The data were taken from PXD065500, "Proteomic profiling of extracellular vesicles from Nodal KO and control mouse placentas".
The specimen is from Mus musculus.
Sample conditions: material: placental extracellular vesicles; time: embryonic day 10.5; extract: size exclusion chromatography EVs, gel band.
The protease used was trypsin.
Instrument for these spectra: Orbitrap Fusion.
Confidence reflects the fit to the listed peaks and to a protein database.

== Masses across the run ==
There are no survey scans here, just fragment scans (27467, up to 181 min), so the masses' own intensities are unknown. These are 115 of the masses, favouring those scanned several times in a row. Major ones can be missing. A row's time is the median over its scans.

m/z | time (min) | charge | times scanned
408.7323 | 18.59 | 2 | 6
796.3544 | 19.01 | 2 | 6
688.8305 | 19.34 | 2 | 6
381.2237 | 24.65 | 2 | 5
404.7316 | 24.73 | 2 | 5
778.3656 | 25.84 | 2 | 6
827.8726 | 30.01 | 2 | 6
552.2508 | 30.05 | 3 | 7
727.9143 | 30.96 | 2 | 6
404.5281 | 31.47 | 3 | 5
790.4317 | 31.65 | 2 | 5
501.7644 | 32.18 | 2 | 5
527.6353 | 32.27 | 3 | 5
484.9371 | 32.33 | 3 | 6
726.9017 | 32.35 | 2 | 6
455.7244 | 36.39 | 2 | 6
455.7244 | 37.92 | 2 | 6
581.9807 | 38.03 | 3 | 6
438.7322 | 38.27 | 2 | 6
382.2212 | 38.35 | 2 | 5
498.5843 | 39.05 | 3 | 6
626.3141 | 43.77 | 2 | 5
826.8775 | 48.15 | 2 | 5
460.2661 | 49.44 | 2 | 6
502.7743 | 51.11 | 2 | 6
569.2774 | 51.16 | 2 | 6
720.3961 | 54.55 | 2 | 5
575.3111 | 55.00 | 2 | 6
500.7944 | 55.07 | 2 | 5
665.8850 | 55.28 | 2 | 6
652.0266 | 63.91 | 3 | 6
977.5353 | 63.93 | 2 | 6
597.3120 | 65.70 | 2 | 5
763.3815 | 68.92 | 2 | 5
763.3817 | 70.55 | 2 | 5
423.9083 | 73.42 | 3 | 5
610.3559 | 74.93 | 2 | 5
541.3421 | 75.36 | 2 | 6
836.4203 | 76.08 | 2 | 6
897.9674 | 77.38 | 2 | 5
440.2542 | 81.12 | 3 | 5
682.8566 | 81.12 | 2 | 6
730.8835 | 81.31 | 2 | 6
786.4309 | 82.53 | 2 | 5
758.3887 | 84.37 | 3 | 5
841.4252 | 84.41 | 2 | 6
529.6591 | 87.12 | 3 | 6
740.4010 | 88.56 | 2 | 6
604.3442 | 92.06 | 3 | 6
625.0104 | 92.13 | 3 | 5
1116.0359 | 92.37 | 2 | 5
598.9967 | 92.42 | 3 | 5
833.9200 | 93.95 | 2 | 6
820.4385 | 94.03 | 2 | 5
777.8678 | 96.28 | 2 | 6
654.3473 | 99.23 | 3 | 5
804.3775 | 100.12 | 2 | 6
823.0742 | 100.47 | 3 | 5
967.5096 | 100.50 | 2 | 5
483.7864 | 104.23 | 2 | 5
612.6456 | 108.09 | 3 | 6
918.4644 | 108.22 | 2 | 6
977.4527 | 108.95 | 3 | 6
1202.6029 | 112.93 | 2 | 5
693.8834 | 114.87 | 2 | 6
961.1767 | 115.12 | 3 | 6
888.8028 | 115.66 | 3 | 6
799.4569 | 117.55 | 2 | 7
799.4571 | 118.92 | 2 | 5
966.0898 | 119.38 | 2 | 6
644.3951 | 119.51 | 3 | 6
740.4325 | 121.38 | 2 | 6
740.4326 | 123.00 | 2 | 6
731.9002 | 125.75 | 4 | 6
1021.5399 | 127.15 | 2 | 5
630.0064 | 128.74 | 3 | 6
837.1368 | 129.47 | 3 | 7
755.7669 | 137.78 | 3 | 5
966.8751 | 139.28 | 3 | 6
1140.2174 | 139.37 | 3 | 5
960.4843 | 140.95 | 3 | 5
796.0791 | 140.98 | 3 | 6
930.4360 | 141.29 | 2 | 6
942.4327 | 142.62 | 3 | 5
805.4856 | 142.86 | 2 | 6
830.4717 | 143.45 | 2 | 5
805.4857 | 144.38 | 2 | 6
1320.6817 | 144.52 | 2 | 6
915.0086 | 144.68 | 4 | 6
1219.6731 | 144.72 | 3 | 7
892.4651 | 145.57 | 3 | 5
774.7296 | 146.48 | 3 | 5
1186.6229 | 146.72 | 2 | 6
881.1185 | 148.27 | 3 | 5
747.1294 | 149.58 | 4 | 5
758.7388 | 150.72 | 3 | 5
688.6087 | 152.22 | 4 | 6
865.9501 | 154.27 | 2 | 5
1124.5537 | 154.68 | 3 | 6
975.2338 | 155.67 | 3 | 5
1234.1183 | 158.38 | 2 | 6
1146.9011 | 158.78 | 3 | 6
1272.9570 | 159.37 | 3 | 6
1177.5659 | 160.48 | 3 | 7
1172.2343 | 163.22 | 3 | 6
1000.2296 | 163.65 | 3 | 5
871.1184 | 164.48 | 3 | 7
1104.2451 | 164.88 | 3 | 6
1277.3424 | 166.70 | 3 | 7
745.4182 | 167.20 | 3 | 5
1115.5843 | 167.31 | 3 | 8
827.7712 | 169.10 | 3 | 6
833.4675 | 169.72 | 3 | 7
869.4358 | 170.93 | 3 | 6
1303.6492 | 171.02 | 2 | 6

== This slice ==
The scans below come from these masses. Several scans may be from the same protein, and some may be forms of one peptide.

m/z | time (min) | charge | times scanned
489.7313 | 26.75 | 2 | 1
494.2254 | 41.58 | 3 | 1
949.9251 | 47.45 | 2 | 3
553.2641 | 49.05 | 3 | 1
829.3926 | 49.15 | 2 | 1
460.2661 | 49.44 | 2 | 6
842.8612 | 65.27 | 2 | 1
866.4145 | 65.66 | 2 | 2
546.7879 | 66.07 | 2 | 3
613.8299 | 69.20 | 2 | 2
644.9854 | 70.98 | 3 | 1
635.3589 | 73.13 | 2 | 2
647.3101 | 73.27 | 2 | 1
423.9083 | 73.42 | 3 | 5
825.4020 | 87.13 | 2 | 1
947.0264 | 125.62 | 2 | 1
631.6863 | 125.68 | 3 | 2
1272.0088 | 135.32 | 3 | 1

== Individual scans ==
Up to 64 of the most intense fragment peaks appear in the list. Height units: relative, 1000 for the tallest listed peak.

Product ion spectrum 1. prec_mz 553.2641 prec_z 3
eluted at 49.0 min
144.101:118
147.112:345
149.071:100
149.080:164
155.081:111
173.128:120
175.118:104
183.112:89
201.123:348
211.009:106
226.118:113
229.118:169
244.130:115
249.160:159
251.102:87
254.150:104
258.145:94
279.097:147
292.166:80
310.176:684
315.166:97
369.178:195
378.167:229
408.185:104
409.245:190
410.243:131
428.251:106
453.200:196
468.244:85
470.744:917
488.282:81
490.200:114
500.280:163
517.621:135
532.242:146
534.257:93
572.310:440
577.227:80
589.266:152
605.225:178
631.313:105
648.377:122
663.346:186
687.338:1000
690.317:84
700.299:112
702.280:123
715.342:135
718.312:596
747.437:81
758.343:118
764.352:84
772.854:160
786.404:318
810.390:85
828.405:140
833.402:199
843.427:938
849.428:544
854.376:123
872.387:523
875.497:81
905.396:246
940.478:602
Putative IDs: {"LDKAC[+58.0055]EPGVDYVYK": "probable"}
From: Complement C3 (C3, P01027)
Identified fragments:
mz,ion
147.112,y1
155.081,int(PG)
201.123,a2
229.118,b2
244.130,int(DK)
251.102,int(DY-CO)
254.150,int(PGV)
279.097,int(DY)
292.166,y2-H2O
310.176,y2
315.166,int(DKA)
369.178,int(PGVD)
378.167,int(VDY)
408.185,b7++
409.245,y3
410.243,b4-H2O
428.251,b4
470.744,y8++
490.200,int(KAC[+58.0055]E)
532.242,int(PGVDY)
572.310,y4
589.266,b5
631.313,int(PGVDYV)
687.338,y5
690.317,a6
700.299,b6-H2O
715.342,y12++
718.312,b6
772.854,y13++
786.404,y6
843.427,y7
854.376,b8-H2O
872.387,b8
940.478,y8

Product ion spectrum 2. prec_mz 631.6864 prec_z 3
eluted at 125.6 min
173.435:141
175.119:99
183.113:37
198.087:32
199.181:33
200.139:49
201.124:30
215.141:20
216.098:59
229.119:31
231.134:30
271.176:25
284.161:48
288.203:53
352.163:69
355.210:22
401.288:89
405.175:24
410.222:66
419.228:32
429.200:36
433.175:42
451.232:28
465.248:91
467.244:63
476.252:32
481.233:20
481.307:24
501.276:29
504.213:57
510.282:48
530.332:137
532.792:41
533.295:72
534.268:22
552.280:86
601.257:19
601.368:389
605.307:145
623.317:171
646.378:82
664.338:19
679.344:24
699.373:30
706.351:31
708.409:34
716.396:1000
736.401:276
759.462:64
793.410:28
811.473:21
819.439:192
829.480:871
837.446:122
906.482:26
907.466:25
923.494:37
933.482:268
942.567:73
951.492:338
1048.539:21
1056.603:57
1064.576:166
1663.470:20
Putative IDs: {"DVHLSALTNILDAELIR": "secure"}
From: Plasminogen activator inhibitor 1 (Serpine1, P22777)
Identified fragments:
mz,ion
175.119,y1
183.113,int(LS-H2O)
198.087,int(TN-H2O)
201.124,int(LS)
215.141,int(LT)
216.098,int(TN)
229.119,int(LD)
271.176,y2-NH3
288.203,y2
352.163,b3
401.288,y3
410.222,b8-H2O++
419.228,b8++
429.200,int(LDAE)
465.248,b4
467.244,b9-H2O++
476.252,b9++
530.332,y4
532.792,b10++
534.268,b5-H2O
552.280,b5
601.368,y5
605.307,b6-H2O
623.317,b6
699.373,y6-NH3
708.409,a7
716.396,y6
736.401,b7
811.473,y7-H2O
819.439,b8-H2O
829.480,y7
837.446,b8
923.494,a9
933.482,b9-H2O
942.567,y8
951.492,b9
1056.603,y9
1064.576,b10

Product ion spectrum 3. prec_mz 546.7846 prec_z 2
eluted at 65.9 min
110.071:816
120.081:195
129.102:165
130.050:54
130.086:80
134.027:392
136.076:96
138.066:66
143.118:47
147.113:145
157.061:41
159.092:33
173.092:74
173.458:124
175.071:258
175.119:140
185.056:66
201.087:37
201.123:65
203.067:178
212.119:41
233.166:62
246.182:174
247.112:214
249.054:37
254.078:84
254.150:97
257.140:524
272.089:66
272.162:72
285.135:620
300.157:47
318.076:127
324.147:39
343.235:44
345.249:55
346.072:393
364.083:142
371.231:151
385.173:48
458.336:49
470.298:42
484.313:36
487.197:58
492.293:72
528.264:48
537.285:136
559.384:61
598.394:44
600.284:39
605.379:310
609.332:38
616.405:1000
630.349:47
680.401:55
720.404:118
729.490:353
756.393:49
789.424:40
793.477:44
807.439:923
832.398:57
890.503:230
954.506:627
Putative IDs: {"DSC[+58.0055]IGTLVVK": "probable"}
From: Complement C3 (C3, P01027)
Identified fragments:
mz,ion
129.102,y1-H2O
130.086,y1-NH3
147.113,y1
175.071,a2
185.056,b2-H2O
203.067,b2
246.182,y2
254.150,int(IGT-H2O)
272.162,int(IGT)
345.249,y3
346.072,b3-H2O
364.083,b3
371.231,int(GTLV)
458.336,y4
559.384,y5
598.394,y6-H2O
616.405,y6
729.490,y7
890.503,y8
Another precursor seems to contribute: HFSDIFLGR, charge 2, m/z 546.29; its peaks: y1 175.119, b2 285.135, b4 487.197, y4 492.293, b5 600.284, y5 605.379, y6 720.404, y7 807.439, y8 954.506

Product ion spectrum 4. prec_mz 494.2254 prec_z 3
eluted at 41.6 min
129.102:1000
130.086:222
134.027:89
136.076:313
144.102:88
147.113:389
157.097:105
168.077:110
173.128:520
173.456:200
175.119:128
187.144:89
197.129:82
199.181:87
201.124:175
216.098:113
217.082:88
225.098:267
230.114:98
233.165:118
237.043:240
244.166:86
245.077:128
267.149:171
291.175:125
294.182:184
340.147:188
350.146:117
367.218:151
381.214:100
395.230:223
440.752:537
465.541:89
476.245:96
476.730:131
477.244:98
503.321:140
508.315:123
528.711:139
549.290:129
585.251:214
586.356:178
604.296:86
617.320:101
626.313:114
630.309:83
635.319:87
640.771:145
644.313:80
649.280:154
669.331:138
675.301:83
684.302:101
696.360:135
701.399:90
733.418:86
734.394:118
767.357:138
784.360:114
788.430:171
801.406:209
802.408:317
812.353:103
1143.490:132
Putative IDs: {"ISHTEEDC[+58.0055]LTFK": "probable"}
From: Complement C3 (C3, P01027)
Identified fragments:
mz,ion
129.102,y1-H2O
130.086,y1-NH3
147.113,y1
173.128,a2
201.124,b2
294.182,y2
395.230,y3
508.315,y4
585.251,b10-H2O++
640.771,y10++
669.331,y5
684.302,y11++
784.360,y6
812.353,b7
1143.490,y9

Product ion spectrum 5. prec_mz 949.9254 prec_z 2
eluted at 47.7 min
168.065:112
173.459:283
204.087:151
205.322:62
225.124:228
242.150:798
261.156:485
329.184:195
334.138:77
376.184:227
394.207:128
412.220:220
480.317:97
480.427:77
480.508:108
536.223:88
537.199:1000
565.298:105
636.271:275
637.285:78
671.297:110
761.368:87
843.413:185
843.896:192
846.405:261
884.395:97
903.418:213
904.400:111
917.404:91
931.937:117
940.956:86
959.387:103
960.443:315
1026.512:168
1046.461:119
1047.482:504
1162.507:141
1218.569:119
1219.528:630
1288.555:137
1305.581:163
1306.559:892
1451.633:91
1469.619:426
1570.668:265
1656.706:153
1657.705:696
Putative IDs: {"IQSTYSGDSGGPLVC[+58.0055]N[+0.9840]NK": "probable", "IQSTYSGDSGGPLVC[+58.0055]NN[+0.9840]K": "outside chance"}
The peaks do not settle the modification site.
From: Granzyme F (Gzmf, P08883)
Identified fragments (best match):
mz,ion
225.124,b2-NH3
242.150,b2
261.156,y2
329.184,b3
376.184,y3
412.220,b4-H2O
537.199,y4
636.271,y5
637.285,y5 13C
846.405,y7
903.418,y8
960.443,y9
1047.482,y10
1162.507,y11
1219.528,y12
1288.555,y13-H2O
1306.559,y13
1469.619,y14
1570.668,y15
1657.705,y16

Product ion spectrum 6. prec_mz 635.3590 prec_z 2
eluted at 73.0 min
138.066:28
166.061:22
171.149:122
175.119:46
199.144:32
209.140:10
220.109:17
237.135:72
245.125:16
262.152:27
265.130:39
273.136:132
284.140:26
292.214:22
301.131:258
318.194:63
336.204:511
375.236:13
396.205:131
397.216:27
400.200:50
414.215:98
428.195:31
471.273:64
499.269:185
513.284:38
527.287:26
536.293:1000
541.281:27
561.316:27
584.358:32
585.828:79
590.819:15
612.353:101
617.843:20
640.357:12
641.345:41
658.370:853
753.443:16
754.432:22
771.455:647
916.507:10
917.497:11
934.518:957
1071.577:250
Putative IDs: {"VVHYLPWISR": "secure"}
From: Granzyme F (Gzmf, P08883)
Identified fragments:
mz,ion
171.149,a2
175.119,y1
199.144,b2
209.140,int(VH-CO)
237.135,int(VH)
245.125,y2-NH3
262.152,y2
273.136,int(HY-CO)
284.140,int(PW)
301.131,int(HY)
318.194,b3-H2O
336.204,b3
375.236,y3
400.200,int(VHY)
414.215,int(HYL)
471.273,a4
499.269,b4
513.284,int(VHYL)
527.287,y8-H2O++
536.293,y8++
561.316,y4
584.358,a5
585.828,y9++
612.353,b5
640.357,y5-H2O
641.345,y5-NH3
658.370,y5
753.443,y6-H2O
754.432,y6-NH3
771.455,y6
916.507,y7-H2O
917.497,y7-NH3
934.518,y7
1071.577,y8

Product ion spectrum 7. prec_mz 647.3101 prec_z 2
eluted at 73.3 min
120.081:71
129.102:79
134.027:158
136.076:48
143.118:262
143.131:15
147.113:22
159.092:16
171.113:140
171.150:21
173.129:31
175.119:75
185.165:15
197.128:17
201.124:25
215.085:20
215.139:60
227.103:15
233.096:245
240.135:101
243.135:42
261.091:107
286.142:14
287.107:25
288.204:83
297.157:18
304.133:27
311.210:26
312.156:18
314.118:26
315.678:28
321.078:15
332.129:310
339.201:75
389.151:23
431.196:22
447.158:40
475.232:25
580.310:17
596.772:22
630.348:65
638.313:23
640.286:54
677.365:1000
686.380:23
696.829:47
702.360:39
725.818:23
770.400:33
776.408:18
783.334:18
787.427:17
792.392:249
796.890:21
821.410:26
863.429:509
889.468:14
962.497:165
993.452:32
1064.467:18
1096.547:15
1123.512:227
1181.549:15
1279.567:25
Putative IDs: {"GIC[+58.0055]VADPYEIR": "probable"}
From: Complement C3 (C3, P01027)
Identified fragments:
mz,ion
136.076,imm. Y
143.118,a2
171.113,b2
175.119,y1
215.139,int(EI-CO)
233.096,int(C[+58.0055]V-CO)
243.135,int(EI)
261.091,int(C[+58.0055]V)
286.142,int(VAD)
288.204,y2
304.133,a3
314.118,b3-H2O
332.129,b3
431.196,b4
447.158,int(C[+58.0055]VAD)
580.310,y4
638.313,precursor-H2O++
677.365,y5
792.392,y6
863.429,y7
962.497,y8
1123.512,y9

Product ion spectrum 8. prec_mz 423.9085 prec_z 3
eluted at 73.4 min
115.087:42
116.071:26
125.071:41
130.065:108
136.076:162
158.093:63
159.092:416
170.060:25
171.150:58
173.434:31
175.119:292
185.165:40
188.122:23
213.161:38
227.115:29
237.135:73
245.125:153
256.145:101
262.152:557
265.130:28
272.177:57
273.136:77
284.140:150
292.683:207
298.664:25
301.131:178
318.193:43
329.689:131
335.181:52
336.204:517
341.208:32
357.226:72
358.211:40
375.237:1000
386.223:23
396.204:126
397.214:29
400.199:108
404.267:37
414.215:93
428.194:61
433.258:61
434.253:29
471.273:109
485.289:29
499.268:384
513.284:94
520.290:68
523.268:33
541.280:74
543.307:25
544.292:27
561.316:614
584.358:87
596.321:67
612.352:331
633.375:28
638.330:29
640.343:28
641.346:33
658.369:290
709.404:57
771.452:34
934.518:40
The same neutral mass as scan 6, in a different charge state and at about the same time. The peaks in common include scan 6's b5, y1, y2, y3, y4, y5, y6 and y7.
Putative IDs: {"VVHYLPWISR": "secure"}
From: Granzyme F (Gzmf, P08883)
Identified fragments:
mz,ion
136.076,imm. Y
158.093,y1-NH3
159.092,imm. W
171.150,a2
175.119,y1
188.122,y3++
237.135,int(VH)
245.125,y2-NH3
256.145,int(PW-CO)
262.152,y2
273.136,int(HY-CO)
284.140,int(PW)
301.131,int(HY)
318.193,b3-H2O
329.689,y5++
336.204,b3
357.226,y3-H2O
358.211,y3-NH3
375.237,y3
400.199,int(VHY)
414.215,int(HYL)
471.273,a4
499.268,b4
513.284,int(VHYL)
543.307,y4-H2O
544.292,y4-NH3
561.316,y4
584.358,a5
612.352,b5
641.346,y5-NH3
658.369,y5
709.404,b6
771.452,y6
934.518,y7

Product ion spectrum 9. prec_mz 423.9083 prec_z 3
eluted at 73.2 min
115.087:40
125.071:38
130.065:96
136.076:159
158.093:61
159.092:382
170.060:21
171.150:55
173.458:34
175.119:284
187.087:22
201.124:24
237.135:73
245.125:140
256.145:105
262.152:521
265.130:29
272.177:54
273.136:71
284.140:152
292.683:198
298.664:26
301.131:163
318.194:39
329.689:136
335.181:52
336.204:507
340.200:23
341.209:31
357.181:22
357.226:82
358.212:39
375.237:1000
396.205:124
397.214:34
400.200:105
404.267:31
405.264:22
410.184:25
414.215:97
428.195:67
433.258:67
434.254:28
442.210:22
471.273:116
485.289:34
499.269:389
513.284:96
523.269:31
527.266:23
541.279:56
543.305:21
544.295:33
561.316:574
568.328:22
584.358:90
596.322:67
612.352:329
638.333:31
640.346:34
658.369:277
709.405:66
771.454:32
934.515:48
Same neutral mass as scan 6, in a different charge state and at about the same time. Recurring here: that scan's b5, y1, y2, y3, y4, y5, y6 and y7.
Putative IDs: {"VVHYLPWISR": "secure"}
From: Granzyme F (Gzmf, P08883)
Identified fragments:
mz,ion
136.076,imm. Y
158.093,y1-NH3
159.092,imm. W
171.150,a2
175.119,y1
201.124,int(IS)
237.135,int(VH)
245.125,y2-NH3
256.145,int(PW-CO)
262.152,y2
273.136,int(HY-CO)
284.140,int(PW)
301.131,int(HY)
318.194,b3-H2O
329.689,y5++
336.204,b3
357.226,y3-H2O
358.212,y3-NH3
375.237,y3
400.200,int(VHY)
414.215,int(HYL)
471.273,a4
499.269,b4
513.284,int(VHYL)
543.305,y4-H2O
544.295,y4-NH3
561.316,y4
584.358,a5
612.352,b5
658.369,y5
709.405,b6
771.454,y6
934.515,y7

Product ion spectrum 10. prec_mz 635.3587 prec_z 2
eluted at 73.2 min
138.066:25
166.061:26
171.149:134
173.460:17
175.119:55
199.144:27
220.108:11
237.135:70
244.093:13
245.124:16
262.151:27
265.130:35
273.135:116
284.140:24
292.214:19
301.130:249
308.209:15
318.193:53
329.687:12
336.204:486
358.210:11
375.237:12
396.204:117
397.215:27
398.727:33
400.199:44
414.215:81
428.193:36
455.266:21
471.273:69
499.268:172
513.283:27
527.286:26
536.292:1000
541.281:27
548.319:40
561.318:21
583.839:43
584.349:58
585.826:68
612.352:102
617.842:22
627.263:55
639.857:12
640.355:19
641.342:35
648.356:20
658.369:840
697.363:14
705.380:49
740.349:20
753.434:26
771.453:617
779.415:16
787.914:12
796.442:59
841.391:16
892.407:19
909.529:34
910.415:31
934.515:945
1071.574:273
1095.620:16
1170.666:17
The same neutral mass as scan 9, at another charge and at about the same time. The peaks in common include scan 9's y1, y2, y3, y4, y5, y5++, y6 and y7.
Putative IDs: {"VVHYLPWISR": "secure"}
From: Granzyme F (Gzmf, P08883)
Identified fragments:
mz,ion
171.149,a2
175.119,y1
199.144,b2
237.135,int(VH)
245.124,y2-NH3
262.151,y2
273.135,int(HY-CO)
284.140,int(PW)
301.130,int(HY)
308.209,a3
318.193,b3-H2O
329.687,y5++
336.204,b3
358.210,y3-NH3
375.237,y3
400.199,int(VHY)
414.215,int(HYL)
471.273,a4
499.268,b4
513.283,int(VHYL)
527.286,y8-H2O++
536.292,y8++
561.318,y4
584.349,a5
585.826,y9++
612.352,b5
640.355,y5-H2O
641.342,y5-NH3
658.369,y5
753.434,y6-H2O
771.453,y6
934.515,y7
1071.574,y8

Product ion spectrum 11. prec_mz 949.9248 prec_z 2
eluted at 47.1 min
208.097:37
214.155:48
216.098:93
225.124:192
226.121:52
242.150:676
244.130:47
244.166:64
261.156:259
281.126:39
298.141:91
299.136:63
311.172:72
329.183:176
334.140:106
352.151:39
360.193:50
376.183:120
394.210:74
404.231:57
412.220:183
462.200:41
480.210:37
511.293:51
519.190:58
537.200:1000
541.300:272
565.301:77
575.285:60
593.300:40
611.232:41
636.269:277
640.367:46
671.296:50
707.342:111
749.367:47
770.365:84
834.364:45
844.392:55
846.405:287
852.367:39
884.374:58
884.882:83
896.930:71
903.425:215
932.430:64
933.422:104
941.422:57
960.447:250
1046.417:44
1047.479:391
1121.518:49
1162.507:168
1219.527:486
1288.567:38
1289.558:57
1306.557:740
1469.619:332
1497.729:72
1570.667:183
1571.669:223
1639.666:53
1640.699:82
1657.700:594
The same precursor as scan 5. Shared peaks include that scan's y9, y10, y11, y12, y13, y14, y15 and y16.
Putative IDs: {"IQSTYSGDSGGPLVC[+58.0055]N[+0.9840]NK": "probable"}
From: Granzyme F (Gzmf, P08883)
Identified fragments:
mz,ion
214.155,a2
216.098,int(QS)
225.124,b2-NH3
242.150,b2
244.130,y2-NH3
261.156,y2
299.136,int(SGGP)
311.172,b3-H2O
329.183,b3
334.140,int(STY-H2O)
352.151,int(STY)
376.183,y3
412.220,b4-H2O
480.210,int(QSTY)
519.190,y4-H2O
537.200,y4
565.301,a5
575.285,b5-H2O
593.300,b5
636.269,y5
834.364,b8-H2O
846.405,y7
852.367,b8
884.374,y17-H2O++
884.882,y17-H2O++ 13C
903.425,y8
941.422,precursor-NH3++
960.447,y9
1047.479,y10
1162.507,y11
1219.527,y12
1306.557,y13
1469.619,y14
1570.667,y15
1571.669,y15 13C
1657.700,y16

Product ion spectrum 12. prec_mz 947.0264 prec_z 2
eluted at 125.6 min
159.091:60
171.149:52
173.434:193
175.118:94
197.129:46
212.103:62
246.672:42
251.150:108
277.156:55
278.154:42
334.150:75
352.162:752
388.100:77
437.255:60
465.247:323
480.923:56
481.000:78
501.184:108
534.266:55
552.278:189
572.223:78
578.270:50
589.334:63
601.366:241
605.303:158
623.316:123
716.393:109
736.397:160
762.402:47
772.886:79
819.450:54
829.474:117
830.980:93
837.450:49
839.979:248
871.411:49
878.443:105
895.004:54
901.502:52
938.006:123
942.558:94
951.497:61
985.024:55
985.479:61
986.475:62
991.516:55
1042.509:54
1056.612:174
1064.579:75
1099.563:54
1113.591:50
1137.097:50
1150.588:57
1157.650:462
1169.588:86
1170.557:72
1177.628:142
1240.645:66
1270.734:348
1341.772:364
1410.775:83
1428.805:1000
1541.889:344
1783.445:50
The same neutral mass as scan 2, in a different charge state and at about the same time. The peaks in common include that scan's b9, b10, y1, y5, y6, y7, y8 and y9.
Putative IDs: {"DVHLSALTNILDAELIR": "secure"}
From: Plasminogen activator inhibitor 1 (Serpine1, P22777)
Identified fragments:
mz,ion
175.118,y1
251.150,int(HL)
334.150,b3-H2O
352.162,b3
437.255,a4
465.247,b4
534.266,b5-H2O
552.278,b5
589.334,b11++
601.366,y5
605.303,b6-H2O
623.316,b6
716.393,y6
736.397,b7
829.474,y7
830.980,y15-H2O++
837.450,b8
839.979,y15++
942.558,y8
951.497,b9
1056.612,y9
1064.579,b10
1157.650,y10
1270.734,y11
1341.772,y12
1428.805,y13
1541.889,y14

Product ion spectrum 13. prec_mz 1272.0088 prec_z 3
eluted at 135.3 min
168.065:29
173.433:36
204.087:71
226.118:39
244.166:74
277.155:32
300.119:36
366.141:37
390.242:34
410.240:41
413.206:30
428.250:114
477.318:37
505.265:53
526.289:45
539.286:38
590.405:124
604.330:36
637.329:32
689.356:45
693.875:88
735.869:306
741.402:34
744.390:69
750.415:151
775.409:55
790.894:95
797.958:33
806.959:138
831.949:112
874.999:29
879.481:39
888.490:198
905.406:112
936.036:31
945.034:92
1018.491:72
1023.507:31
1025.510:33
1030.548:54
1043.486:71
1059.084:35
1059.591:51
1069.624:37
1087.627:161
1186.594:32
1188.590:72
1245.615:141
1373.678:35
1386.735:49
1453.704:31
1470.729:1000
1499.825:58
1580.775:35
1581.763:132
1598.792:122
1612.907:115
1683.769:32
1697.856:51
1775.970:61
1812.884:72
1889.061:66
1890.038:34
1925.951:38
Putative IDs: {"LLIHIPGQSQPSDLLYILDVQPQGGLLC[+58.0055]STQPSPK": "probable"}
From: Integrin alpha-IIb (Itga2b, Q9QUM0)
Identified fragments:
mz,ion
226.118,int(QP)
244.166,y2
277.155,int(LY)
300.119,int(PSD)
390.242,int(LLY)
410.240,y4-H2O
413.206,int(PSDL)
428.250,y4
477.318,b4
505.265,int(DLLY)
526.289,int(PSDLL)
539.286,y5-NH3
590.405,b5
689.356,int(PSDLLY)
693.875,b13++
735.869,y14++
741.402,b14-H2O++
744.390,y7
750.415,b14++
790.894,y15-H2O++
797.958,b15-H2O++
806.959,b15++
879.481,b16-H2O++
888.490,b16++
905.406,y8
936.036,b17-H2O++
945.034,b17++
1018.491,y9
1059.084,b19++
1059.591,b19++ 13C
1069.624,b10-H2O
1087.627,b10
1188.590,y11
1245.615,y12
1373.678,y13
1386.735,b13
1453.704,y14-NH3
1470.729,y14
1499.825,b14
1580.775,y15-H2O
1581.763,y15-NH3
1598.792,y15
1612.907,b15
1697.856,y16
1775.970,b16
1812.884,y17
1889.061,b17
1890.038,b17 13C
1925.951,y18

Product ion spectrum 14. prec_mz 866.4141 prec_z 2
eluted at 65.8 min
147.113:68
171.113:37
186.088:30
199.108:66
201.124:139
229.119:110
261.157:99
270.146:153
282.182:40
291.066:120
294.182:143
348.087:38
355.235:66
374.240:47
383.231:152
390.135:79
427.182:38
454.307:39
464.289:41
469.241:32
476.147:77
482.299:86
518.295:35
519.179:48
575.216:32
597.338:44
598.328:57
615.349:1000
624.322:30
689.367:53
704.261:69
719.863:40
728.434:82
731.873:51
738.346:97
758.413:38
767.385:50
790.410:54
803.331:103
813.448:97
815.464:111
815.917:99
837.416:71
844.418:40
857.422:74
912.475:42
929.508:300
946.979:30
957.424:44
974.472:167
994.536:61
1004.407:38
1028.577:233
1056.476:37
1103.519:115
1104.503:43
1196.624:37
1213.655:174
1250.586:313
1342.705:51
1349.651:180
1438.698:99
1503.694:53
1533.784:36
Putative IDs: {"DIC[+58.0055]EGQVNSLPGSINK": "probable"}
From: Complement C3 (C3, P01027)
Identified fragments:
mz,ion
147.113,y1
186.088,int(GQ)
201.124,a2
229.119,b2
261.157,y2
291.066,int(C[+58.0055]E)
348.087,int(C[+58.0055]EG)
374.240,y3
390.135,b3
469.241,int(PGSIN)
476.147,int(C[+58.0055]EGQ)
518.295,y5
519.179,b4
597.338,y6-H2O
598.328,y6-NH3
615.349,y6
704.261,b6
728.434,y7
803.331,b7
815.464,y8
857.422,precursor-H2O++
912.475,y9-NH3
929.508,y9
1004.407,b9
1028.577,y10
1196.624,y12-NH3
1213.655,y12
1342.705,y13
Another precursor seems to contribute: TPALVFEHVNNTDFK, charge 2, m/z 866.44; its peaks: b2 199.108, b3 270.146, y2 294.182, b4 383.231, b5 482.299, y6 738.346, b7 758.413, y7 837.416, y8 974.472, b9 994.536, y9 1103.519, y10 1250.586, y11 1349.651, b13 1438.698, y13 1533.784

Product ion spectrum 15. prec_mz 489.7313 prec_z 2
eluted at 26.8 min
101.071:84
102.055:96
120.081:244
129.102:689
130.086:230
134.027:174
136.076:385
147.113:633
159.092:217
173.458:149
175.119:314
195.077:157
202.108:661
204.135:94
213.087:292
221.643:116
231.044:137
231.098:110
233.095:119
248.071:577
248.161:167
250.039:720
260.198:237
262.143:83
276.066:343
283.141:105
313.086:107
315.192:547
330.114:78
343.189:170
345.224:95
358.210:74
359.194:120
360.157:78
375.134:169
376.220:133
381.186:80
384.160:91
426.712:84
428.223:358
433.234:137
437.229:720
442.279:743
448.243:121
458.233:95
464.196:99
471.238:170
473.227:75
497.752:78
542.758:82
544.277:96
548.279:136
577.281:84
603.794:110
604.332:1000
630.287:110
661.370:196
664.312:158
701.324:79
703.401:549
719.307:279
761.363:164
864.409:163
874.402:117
Putative IDs: {"NC[+58.0055]VLDQTK": "probable"}
From: Integrin alpha-IIb (Itga2b, Q9QUM0)
Identified fragments:
mz,ion
101.071,imm. Q
129.102,y1-H2O
130.086,y1-NH3
147.113,y1
248.071,a2
248.161,y2
276.066,b2
358.210,y3-H2O
359.194,y3-NH3
375.134,b3
376.220,y3
458.233,int(LDQT)
604.332,y5
703.401,y6
864.409,y7

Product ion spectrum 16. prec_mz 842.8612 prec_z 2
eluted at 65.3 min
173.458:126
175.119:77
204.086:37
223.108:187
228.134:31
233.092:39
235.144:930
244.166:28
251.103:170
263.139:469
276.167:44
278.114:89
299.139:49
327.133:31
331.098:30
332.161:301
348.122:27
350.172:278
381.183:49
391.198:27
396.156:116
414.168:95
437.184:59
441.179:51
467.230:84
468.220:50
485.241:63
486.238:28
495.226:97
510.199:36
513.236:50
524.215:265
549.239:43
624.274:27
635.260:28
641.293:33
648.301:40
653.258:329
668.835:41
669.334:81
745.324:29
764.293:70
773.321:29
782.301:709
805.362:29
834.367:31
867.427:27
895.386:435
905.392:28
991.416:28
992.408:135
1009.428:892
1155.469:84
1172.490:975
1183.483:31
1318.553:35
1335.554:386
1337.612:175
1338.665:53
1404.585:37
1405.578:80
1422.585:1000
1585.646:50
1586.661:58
Putative IDs: {"VYSYYNLEESC[+58.0055]TR": "probable"}
From: Complement C3 (C3, P01027)
Identified fragments:
mz,ion
175.119,y1
223.108,int(YS-CO)
228.134,int(NL)
233.092,int(YS-H2O)
235.144,a2
251.103,int(YS)
263.139,b2
276.167,y2
278.114,int(YN)
299.139,int(YY-CO)
327.133,int(YY)
332.161,b3-H2O
350.172,b3
391.198,int(YNL)
396.156,int(YSY-H2O)
414.168,int(YSY)
437.184,y3
441.179,int(YYN)
485.241,a4
486.238,a4 13C
495.226,b4-H2O
513.236,b4
524.215,y4
653.258,y5
764.293,y6-H2O
773.321,b6-NH3
782.301,y6
895.386,y7
991.416,y8-H2O
992.408,y8-NH3
1009.428,y8
1155.469,y9-NH3
1172.490,y9
1335.554,y10
1404.585,y11-H2O
1422.585,y11
1585.646,y12
1586.661,y12 13C

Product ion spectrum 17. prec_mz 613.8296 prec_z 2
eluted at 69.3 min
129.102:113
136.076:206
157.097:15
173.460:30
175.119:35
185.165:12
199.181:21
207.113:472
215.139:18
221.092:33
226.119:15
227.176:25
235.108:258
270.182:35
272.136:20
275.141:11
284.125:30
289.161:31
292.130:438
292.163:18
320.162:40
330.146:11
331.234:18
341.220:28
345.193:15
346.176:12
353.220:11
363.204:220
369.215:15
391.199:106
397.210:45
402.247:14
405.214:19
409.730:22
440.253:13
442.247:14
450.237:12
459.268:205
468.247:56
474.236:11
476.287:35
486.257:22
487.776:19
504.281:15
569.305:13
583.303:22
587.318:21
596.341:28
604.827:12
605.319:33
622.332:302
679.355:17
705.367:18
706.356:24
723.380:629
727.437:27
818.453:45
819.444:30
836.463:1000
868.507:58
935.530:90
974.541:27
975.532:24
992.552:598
Putative IDs: {"AYGVLTYGLNR": "secure"}
From: Granzyme F (Gzmf, P08883)
Identified fragments:
mz,ion
129.102,int(GV-CO)
136.076,imm. Y
157.097,int(GV)
175.119,y1
207.113,a2
215.139,int(LT)
221.092,int(YG)
235.108,b2
270.182,int(GVL)
272.136,y2-NH3
289.161,y2
292.130,b3
320.162,int(YGV)
363.204,a4
391.199,b4
402.247,y3
409.730,y7-H2O++
442.247,y4-NH3
459.268,y4
476.287,a5
487.776,y9-H2O++
504.281,b5
569.305,y10-H2O++
587.318,b6-H2O
604.827,precursor-H2O++
622.332,y5
705.367,y6-H2O
706.356,y6-NH3
723.380,y6
818.453,y7-H2O
819.444,y7-NH3
836.463,y7
935.530,y8
974.541,y9-H2O
975.532,y9-NH3
992.552,y9

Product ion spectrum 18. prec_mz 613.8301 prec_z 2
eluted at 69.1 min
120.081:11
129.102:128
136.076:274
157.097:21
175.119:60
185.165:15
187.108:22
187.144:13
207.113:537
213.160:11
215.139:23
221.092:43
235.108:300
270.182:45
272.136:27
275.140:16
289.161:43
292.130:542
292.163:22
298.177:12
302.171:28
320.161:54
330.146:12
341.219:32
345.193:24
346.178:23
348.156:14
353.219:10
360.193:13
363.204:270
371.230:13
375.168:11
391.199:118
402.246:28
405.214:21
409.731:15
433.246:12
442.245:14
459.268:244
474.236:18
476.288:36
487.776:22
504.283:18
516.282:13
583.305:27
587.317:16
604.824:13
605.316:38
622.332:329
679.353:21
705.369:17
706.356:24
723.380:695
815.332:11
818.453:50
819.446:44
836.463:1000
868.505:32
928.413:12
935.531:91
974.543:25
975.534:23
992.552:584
The same precursor as scan 17 and at about the same time. Shared peaks include that scan's y2, y3, y4, y5, y6, y7, y8 and y9.
Putative IDs: {"AYGVLTYGLNR": "secure"}
From: Granzyme F (Gzmf, P08883)
Identified fragments:
mz,ion
129.102,int(GV-CO)
136.076,imm. Y
157.097,int(GV)
175.119,y1
185.165,int(VL-CO)
187.144,int(LT-CO)
207.113,a2
213.160,int(VL)
215.139,int(LT)
221.092,int(YG)
235.108,b2
270.182,int(GVL)
272.136,y2-NH3
289.161,y2
292.130,b3
320.161,int(YGV)
363.204,a4
371.230,int(GVLT)
391.199,b4
402.246,y3
409.731,y7-H2O++
433.246,int(YGVL)
442.245,y4-NH3
459.268,y4
476.288,a5
487.776,y9-H2O++
504.283,b5
587.317,b6-H2O
604.824,precursor-H2O++
622.332,y5
705.369,y6-H2O
706.356,y6-NH3
723.380,y6
818.453,y7-H2O
819.446,y7-H2O 13C
836.463,y7
935.531,y8
974.543,y9-H2O
975.534,y9-NH3
992.552,y9

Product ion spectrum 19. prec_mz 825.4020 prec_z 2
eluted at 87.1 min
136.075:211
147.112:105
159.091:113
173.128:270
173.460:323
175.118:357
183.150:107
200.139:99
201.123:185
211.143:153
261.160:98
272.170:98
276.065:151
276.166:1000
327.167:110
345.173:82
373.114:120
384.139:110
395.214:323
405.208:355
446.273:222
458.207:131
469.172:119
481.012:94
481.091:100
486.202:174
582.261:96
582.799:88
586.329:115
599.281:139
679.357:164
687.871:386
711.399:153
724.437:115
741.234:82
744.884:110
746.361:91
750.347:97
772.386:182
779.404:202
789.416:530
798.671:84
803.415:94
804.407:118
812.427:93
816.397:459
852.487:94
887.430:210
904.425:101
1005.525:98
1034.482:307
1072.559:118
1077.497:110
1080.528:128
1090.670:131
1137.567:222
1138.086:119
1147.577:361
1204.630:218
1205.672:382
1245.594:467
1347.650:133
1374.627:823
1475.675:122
Putative IDs: {"C[+58.0055]NPLLFDLRDETR": "probable"}
From: Integrin alpha-IIb (Itga2b, Q9QUM0)
Identified fragments:
mz,ion
175.118,y1
183.150,int(PL-CO)
211.143,int(PL)
261.160,int(LF)
276.065,b2
276.166,y2
373.114,b3
395.214,y6++
405.208,y3
458.207,a4
469.172,b4-NH3
486.202,b4
582.261,b5-NH3
582.799,y9++
586.329,int(PLLFD)
599.281,b5
679.357,y11-NH3++
687.871,y11++
744.884,y12++
746.361,b6
772.386,y6-NH3
789.416,y6
816.397,precursor-H2O++
887.430,y7-NH3
904.425,y7
1034.482,y8-NH3
1147.577,y9-NH3
1245.594,b10
1374.627,b11
1475.675,b12

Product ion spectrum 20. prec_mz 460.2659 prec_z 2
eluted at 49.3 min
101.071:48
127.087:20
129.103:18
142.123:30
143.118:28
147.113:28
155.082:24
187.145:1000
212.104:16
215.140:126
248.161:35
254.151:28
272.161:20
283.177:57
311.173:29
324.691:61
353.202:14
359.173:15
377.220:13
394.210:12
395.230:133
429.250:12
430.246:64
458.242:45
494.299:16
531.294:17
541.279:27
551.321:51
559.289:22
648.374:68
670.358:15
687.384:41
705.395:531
Putative IDs: {"TIGPGVFTK": "secure"}
From: Granzyme F (Gzmf, P08883)
Identified fragments:
mz,ion
127.087,int(GP-CO)
129.103,y1-H2O
147.113,y1
155.082,int(GP)
187.145,a2
212.104,int(GPG)
215.140,b2
248.161,y2
254.151,b3-H2O
272.161,b3
311.173,int(GPGV)
324.691,y6++
353.202,y7++
377.220,y3-H2O
395.230,y3
494.299,y4
551.321,y5
648.374,y6
687.384,y7-H2O
705.395,y7

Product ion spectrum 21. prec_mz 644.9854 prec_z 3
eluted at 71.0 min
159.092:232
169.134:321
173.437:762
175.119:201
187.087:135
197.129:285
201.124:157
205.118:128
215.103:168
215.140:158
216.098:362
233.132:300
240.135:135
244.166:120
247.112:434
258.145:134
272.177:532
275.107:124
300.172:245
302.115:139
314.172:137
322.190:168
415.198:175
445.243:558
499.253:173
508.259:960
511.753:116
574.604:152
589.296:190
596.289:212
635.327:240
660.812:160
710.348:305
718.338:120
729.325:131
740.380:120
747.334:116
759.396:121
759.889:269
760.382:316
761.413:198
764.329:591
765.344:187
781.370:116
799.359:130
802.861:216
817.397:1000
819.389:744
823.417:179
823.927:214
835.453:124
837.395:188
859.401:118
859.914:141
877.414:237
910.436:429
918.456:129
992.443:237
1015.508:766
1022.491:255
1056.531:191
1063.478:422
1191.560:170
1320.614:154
Putative IDs: {"IWDVVEKADIGC[+58.0055]TPGSGK": "probable"}
From: Complement C3 (C3, P01027)
Identified fragments:
mz,ion
159.092,imm. W
272.177,a2
300.172,b2
314.172,int(DVV)
415.198,b3
445.243,y5
596.289,y12++
660.812,y13++
710.348,y14++
759.889,y15++
760.382,y15++ 13C
764.329,y8
765.344,y8 13C
817.397,y16++
859.401,y9-H2O
877.414,y9
910.436,y17++
992.443,y10
1056.531,b9
1063.478,y11
1191.560,y12
1320.614,y13

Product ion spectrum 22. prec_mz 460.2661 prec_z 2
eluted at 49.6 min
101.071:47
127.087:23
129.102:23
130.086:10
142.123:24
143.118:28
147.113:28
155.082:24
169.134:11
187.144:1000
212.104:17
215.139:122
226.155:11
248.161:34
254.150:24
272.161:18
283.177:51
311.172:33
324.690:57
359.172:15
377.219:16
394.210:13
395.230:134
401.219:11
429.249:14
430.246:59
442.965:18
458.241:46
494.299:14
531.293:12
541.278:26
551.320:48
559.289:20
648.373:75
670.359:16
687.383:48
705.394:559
The same precursor as scan 20 and at about the same time. Recurring here: scan 20's y1, y2, y3, y4, y5, y6, y6++ and y7.
Putative IDs: {"TIGPGVFTK": "secure"}
From: Granzyme F (Gzmf, P08883)
Identified fragments:
mz,ion
127.087,int(GP-CO)
129.102,y1-H2O
130.086,y1-NH3
147.113,y1
155.082,int(GP)
187.144,a2
212.104,int(GPG)
215.139,b2
248.161,y2
254.150,b3-H2O
272.161,b3
311.172,int(GPGV)
324.690,y6++
377.219,y3-H2O
395.230,y3
401.219,int(PGVF)
494.299,y4
551.320,y5
648.373,y6
687.383,y7-H2O
705.394,y7

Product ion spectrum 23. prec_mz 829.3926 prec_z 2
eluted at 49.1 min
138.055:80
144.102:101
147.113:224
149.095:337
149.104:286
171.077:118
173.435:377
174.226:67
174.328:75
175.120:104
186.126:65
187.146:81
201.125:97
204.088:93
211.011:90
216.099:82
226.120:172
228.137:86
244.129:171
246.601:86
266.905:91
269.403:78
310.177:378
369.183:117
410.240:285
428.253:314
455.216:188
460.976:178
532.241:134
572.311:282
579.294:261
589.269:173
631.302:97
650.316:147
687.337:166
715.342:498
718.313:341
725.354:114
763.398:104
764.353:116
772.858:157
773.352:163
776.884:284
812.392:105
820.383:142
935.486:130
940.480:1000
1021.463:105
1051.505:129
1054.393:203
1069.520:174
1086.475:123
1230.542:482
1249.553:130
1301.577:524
The same neutral mass as scan 1, in a different charge state and at about the same time. The peaks in common include scan 1's b6, y1, y2, y4, y5, y8, y12++ and y13++.
Putative IDs: {"LDKAC[+58.0055]EPGVDYVYK": "probable"}
From: Complement C3 (C3, P01027)
Identified fragments:
mz,ion
147.113,y1
201.125,a2
244.129,int(DK)
310.177,y2
369.183,int(PGVD)
410.240,b4-H2O
428.253,b4
532.241,int(PGVDY)
572.311,y4
589.269,b5
687.337,y5
715.342,y12++
718.313,b6
764.353,y13-NH3++
772.858,y13++
773.352,y13++ 13C
820.383,precursor-H2O++
940.480,y8
1051.505,y9-H2O
1069.520,y9
1086.475,b10
1230.542,y10
1249.553,b11
1301.577,y11

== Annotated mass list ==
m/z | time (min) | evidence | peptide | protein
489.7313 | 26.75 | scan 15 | NC[+58.0055]VLDQTK | Itga2b
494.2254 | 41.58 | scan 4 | ISHTEEDC[+58.0055]LTFK | C3
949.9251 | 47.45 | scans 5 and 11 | IQSTYSGDSGGPLVC[+58.0055]N[+0.9840]NK | Gzmf
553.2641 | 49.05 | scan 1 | LDKAC[+58.0055]EPGVDYVYK | C3
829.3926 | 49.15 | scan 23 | LDKAC[+58.0055]EPGVDYVYK | C3
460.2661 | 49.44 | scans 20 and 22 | TIGPGVFTK | Gzmf
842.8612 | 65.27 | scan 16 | VYSYYNLEESC[+58.0055]TR | C3
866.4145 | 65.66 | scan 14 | DIC[+58.0055]EGQVNSLPGSINK | C3
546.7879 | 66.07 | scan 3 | DSC[+58.0055]IGTLVVK | C3
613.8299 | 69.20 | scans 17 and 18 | AYGVLTYGLNR | Gzmf
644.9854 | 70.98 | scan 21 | IWDVVEKADIGC[+58.0055]TPGSGK | C3
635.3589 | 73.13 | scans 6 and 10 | VVHYLPWISR | Gzmf
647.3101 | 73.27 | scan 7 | GIC[+58.0055]VADPYEIR | C3
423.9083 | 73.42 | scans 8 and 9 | VVHYLPWISR | Gzmf
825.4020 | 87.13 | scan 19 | C[+58.0055]NPLLFDLRDETR | Itga2b
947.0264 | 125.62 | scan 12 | DVHLSALTNILDAELIR | Serpine1
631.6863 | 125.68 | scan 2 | DVHLSALTNILDAELIR | Serpine1
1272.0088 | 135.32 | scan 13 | LLIHIPGQSQPSDLLYILDVQPQGGLLC[+58.0055]STQPSPK | Itga2b

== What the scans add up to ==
- Scans 1, 3, 4, 7, 14, 16, 21 and 23: 7 peptides of Complement C3 (C3, P01027). These scans cover residues 557-566, 615-632, 814-824, 1156-1171, 1451-1462, 1479-1491 and 1533-1546 of its 1663 residues.
- Scans 5, 6, 8, 9, 10, 11, 17, 18, 20 and 22: 4 peptides of Granzyme F (Gzmf, P08883). These scans cover residues 196-243 of its 248 residues.
- Scans 13, 15 and 19: 3 peptides of Integrin alpha-IIb (Itga2b, Q9QUM0). These scans cover residues 96-108, 502-509 and 829-863 of its 1033 residues.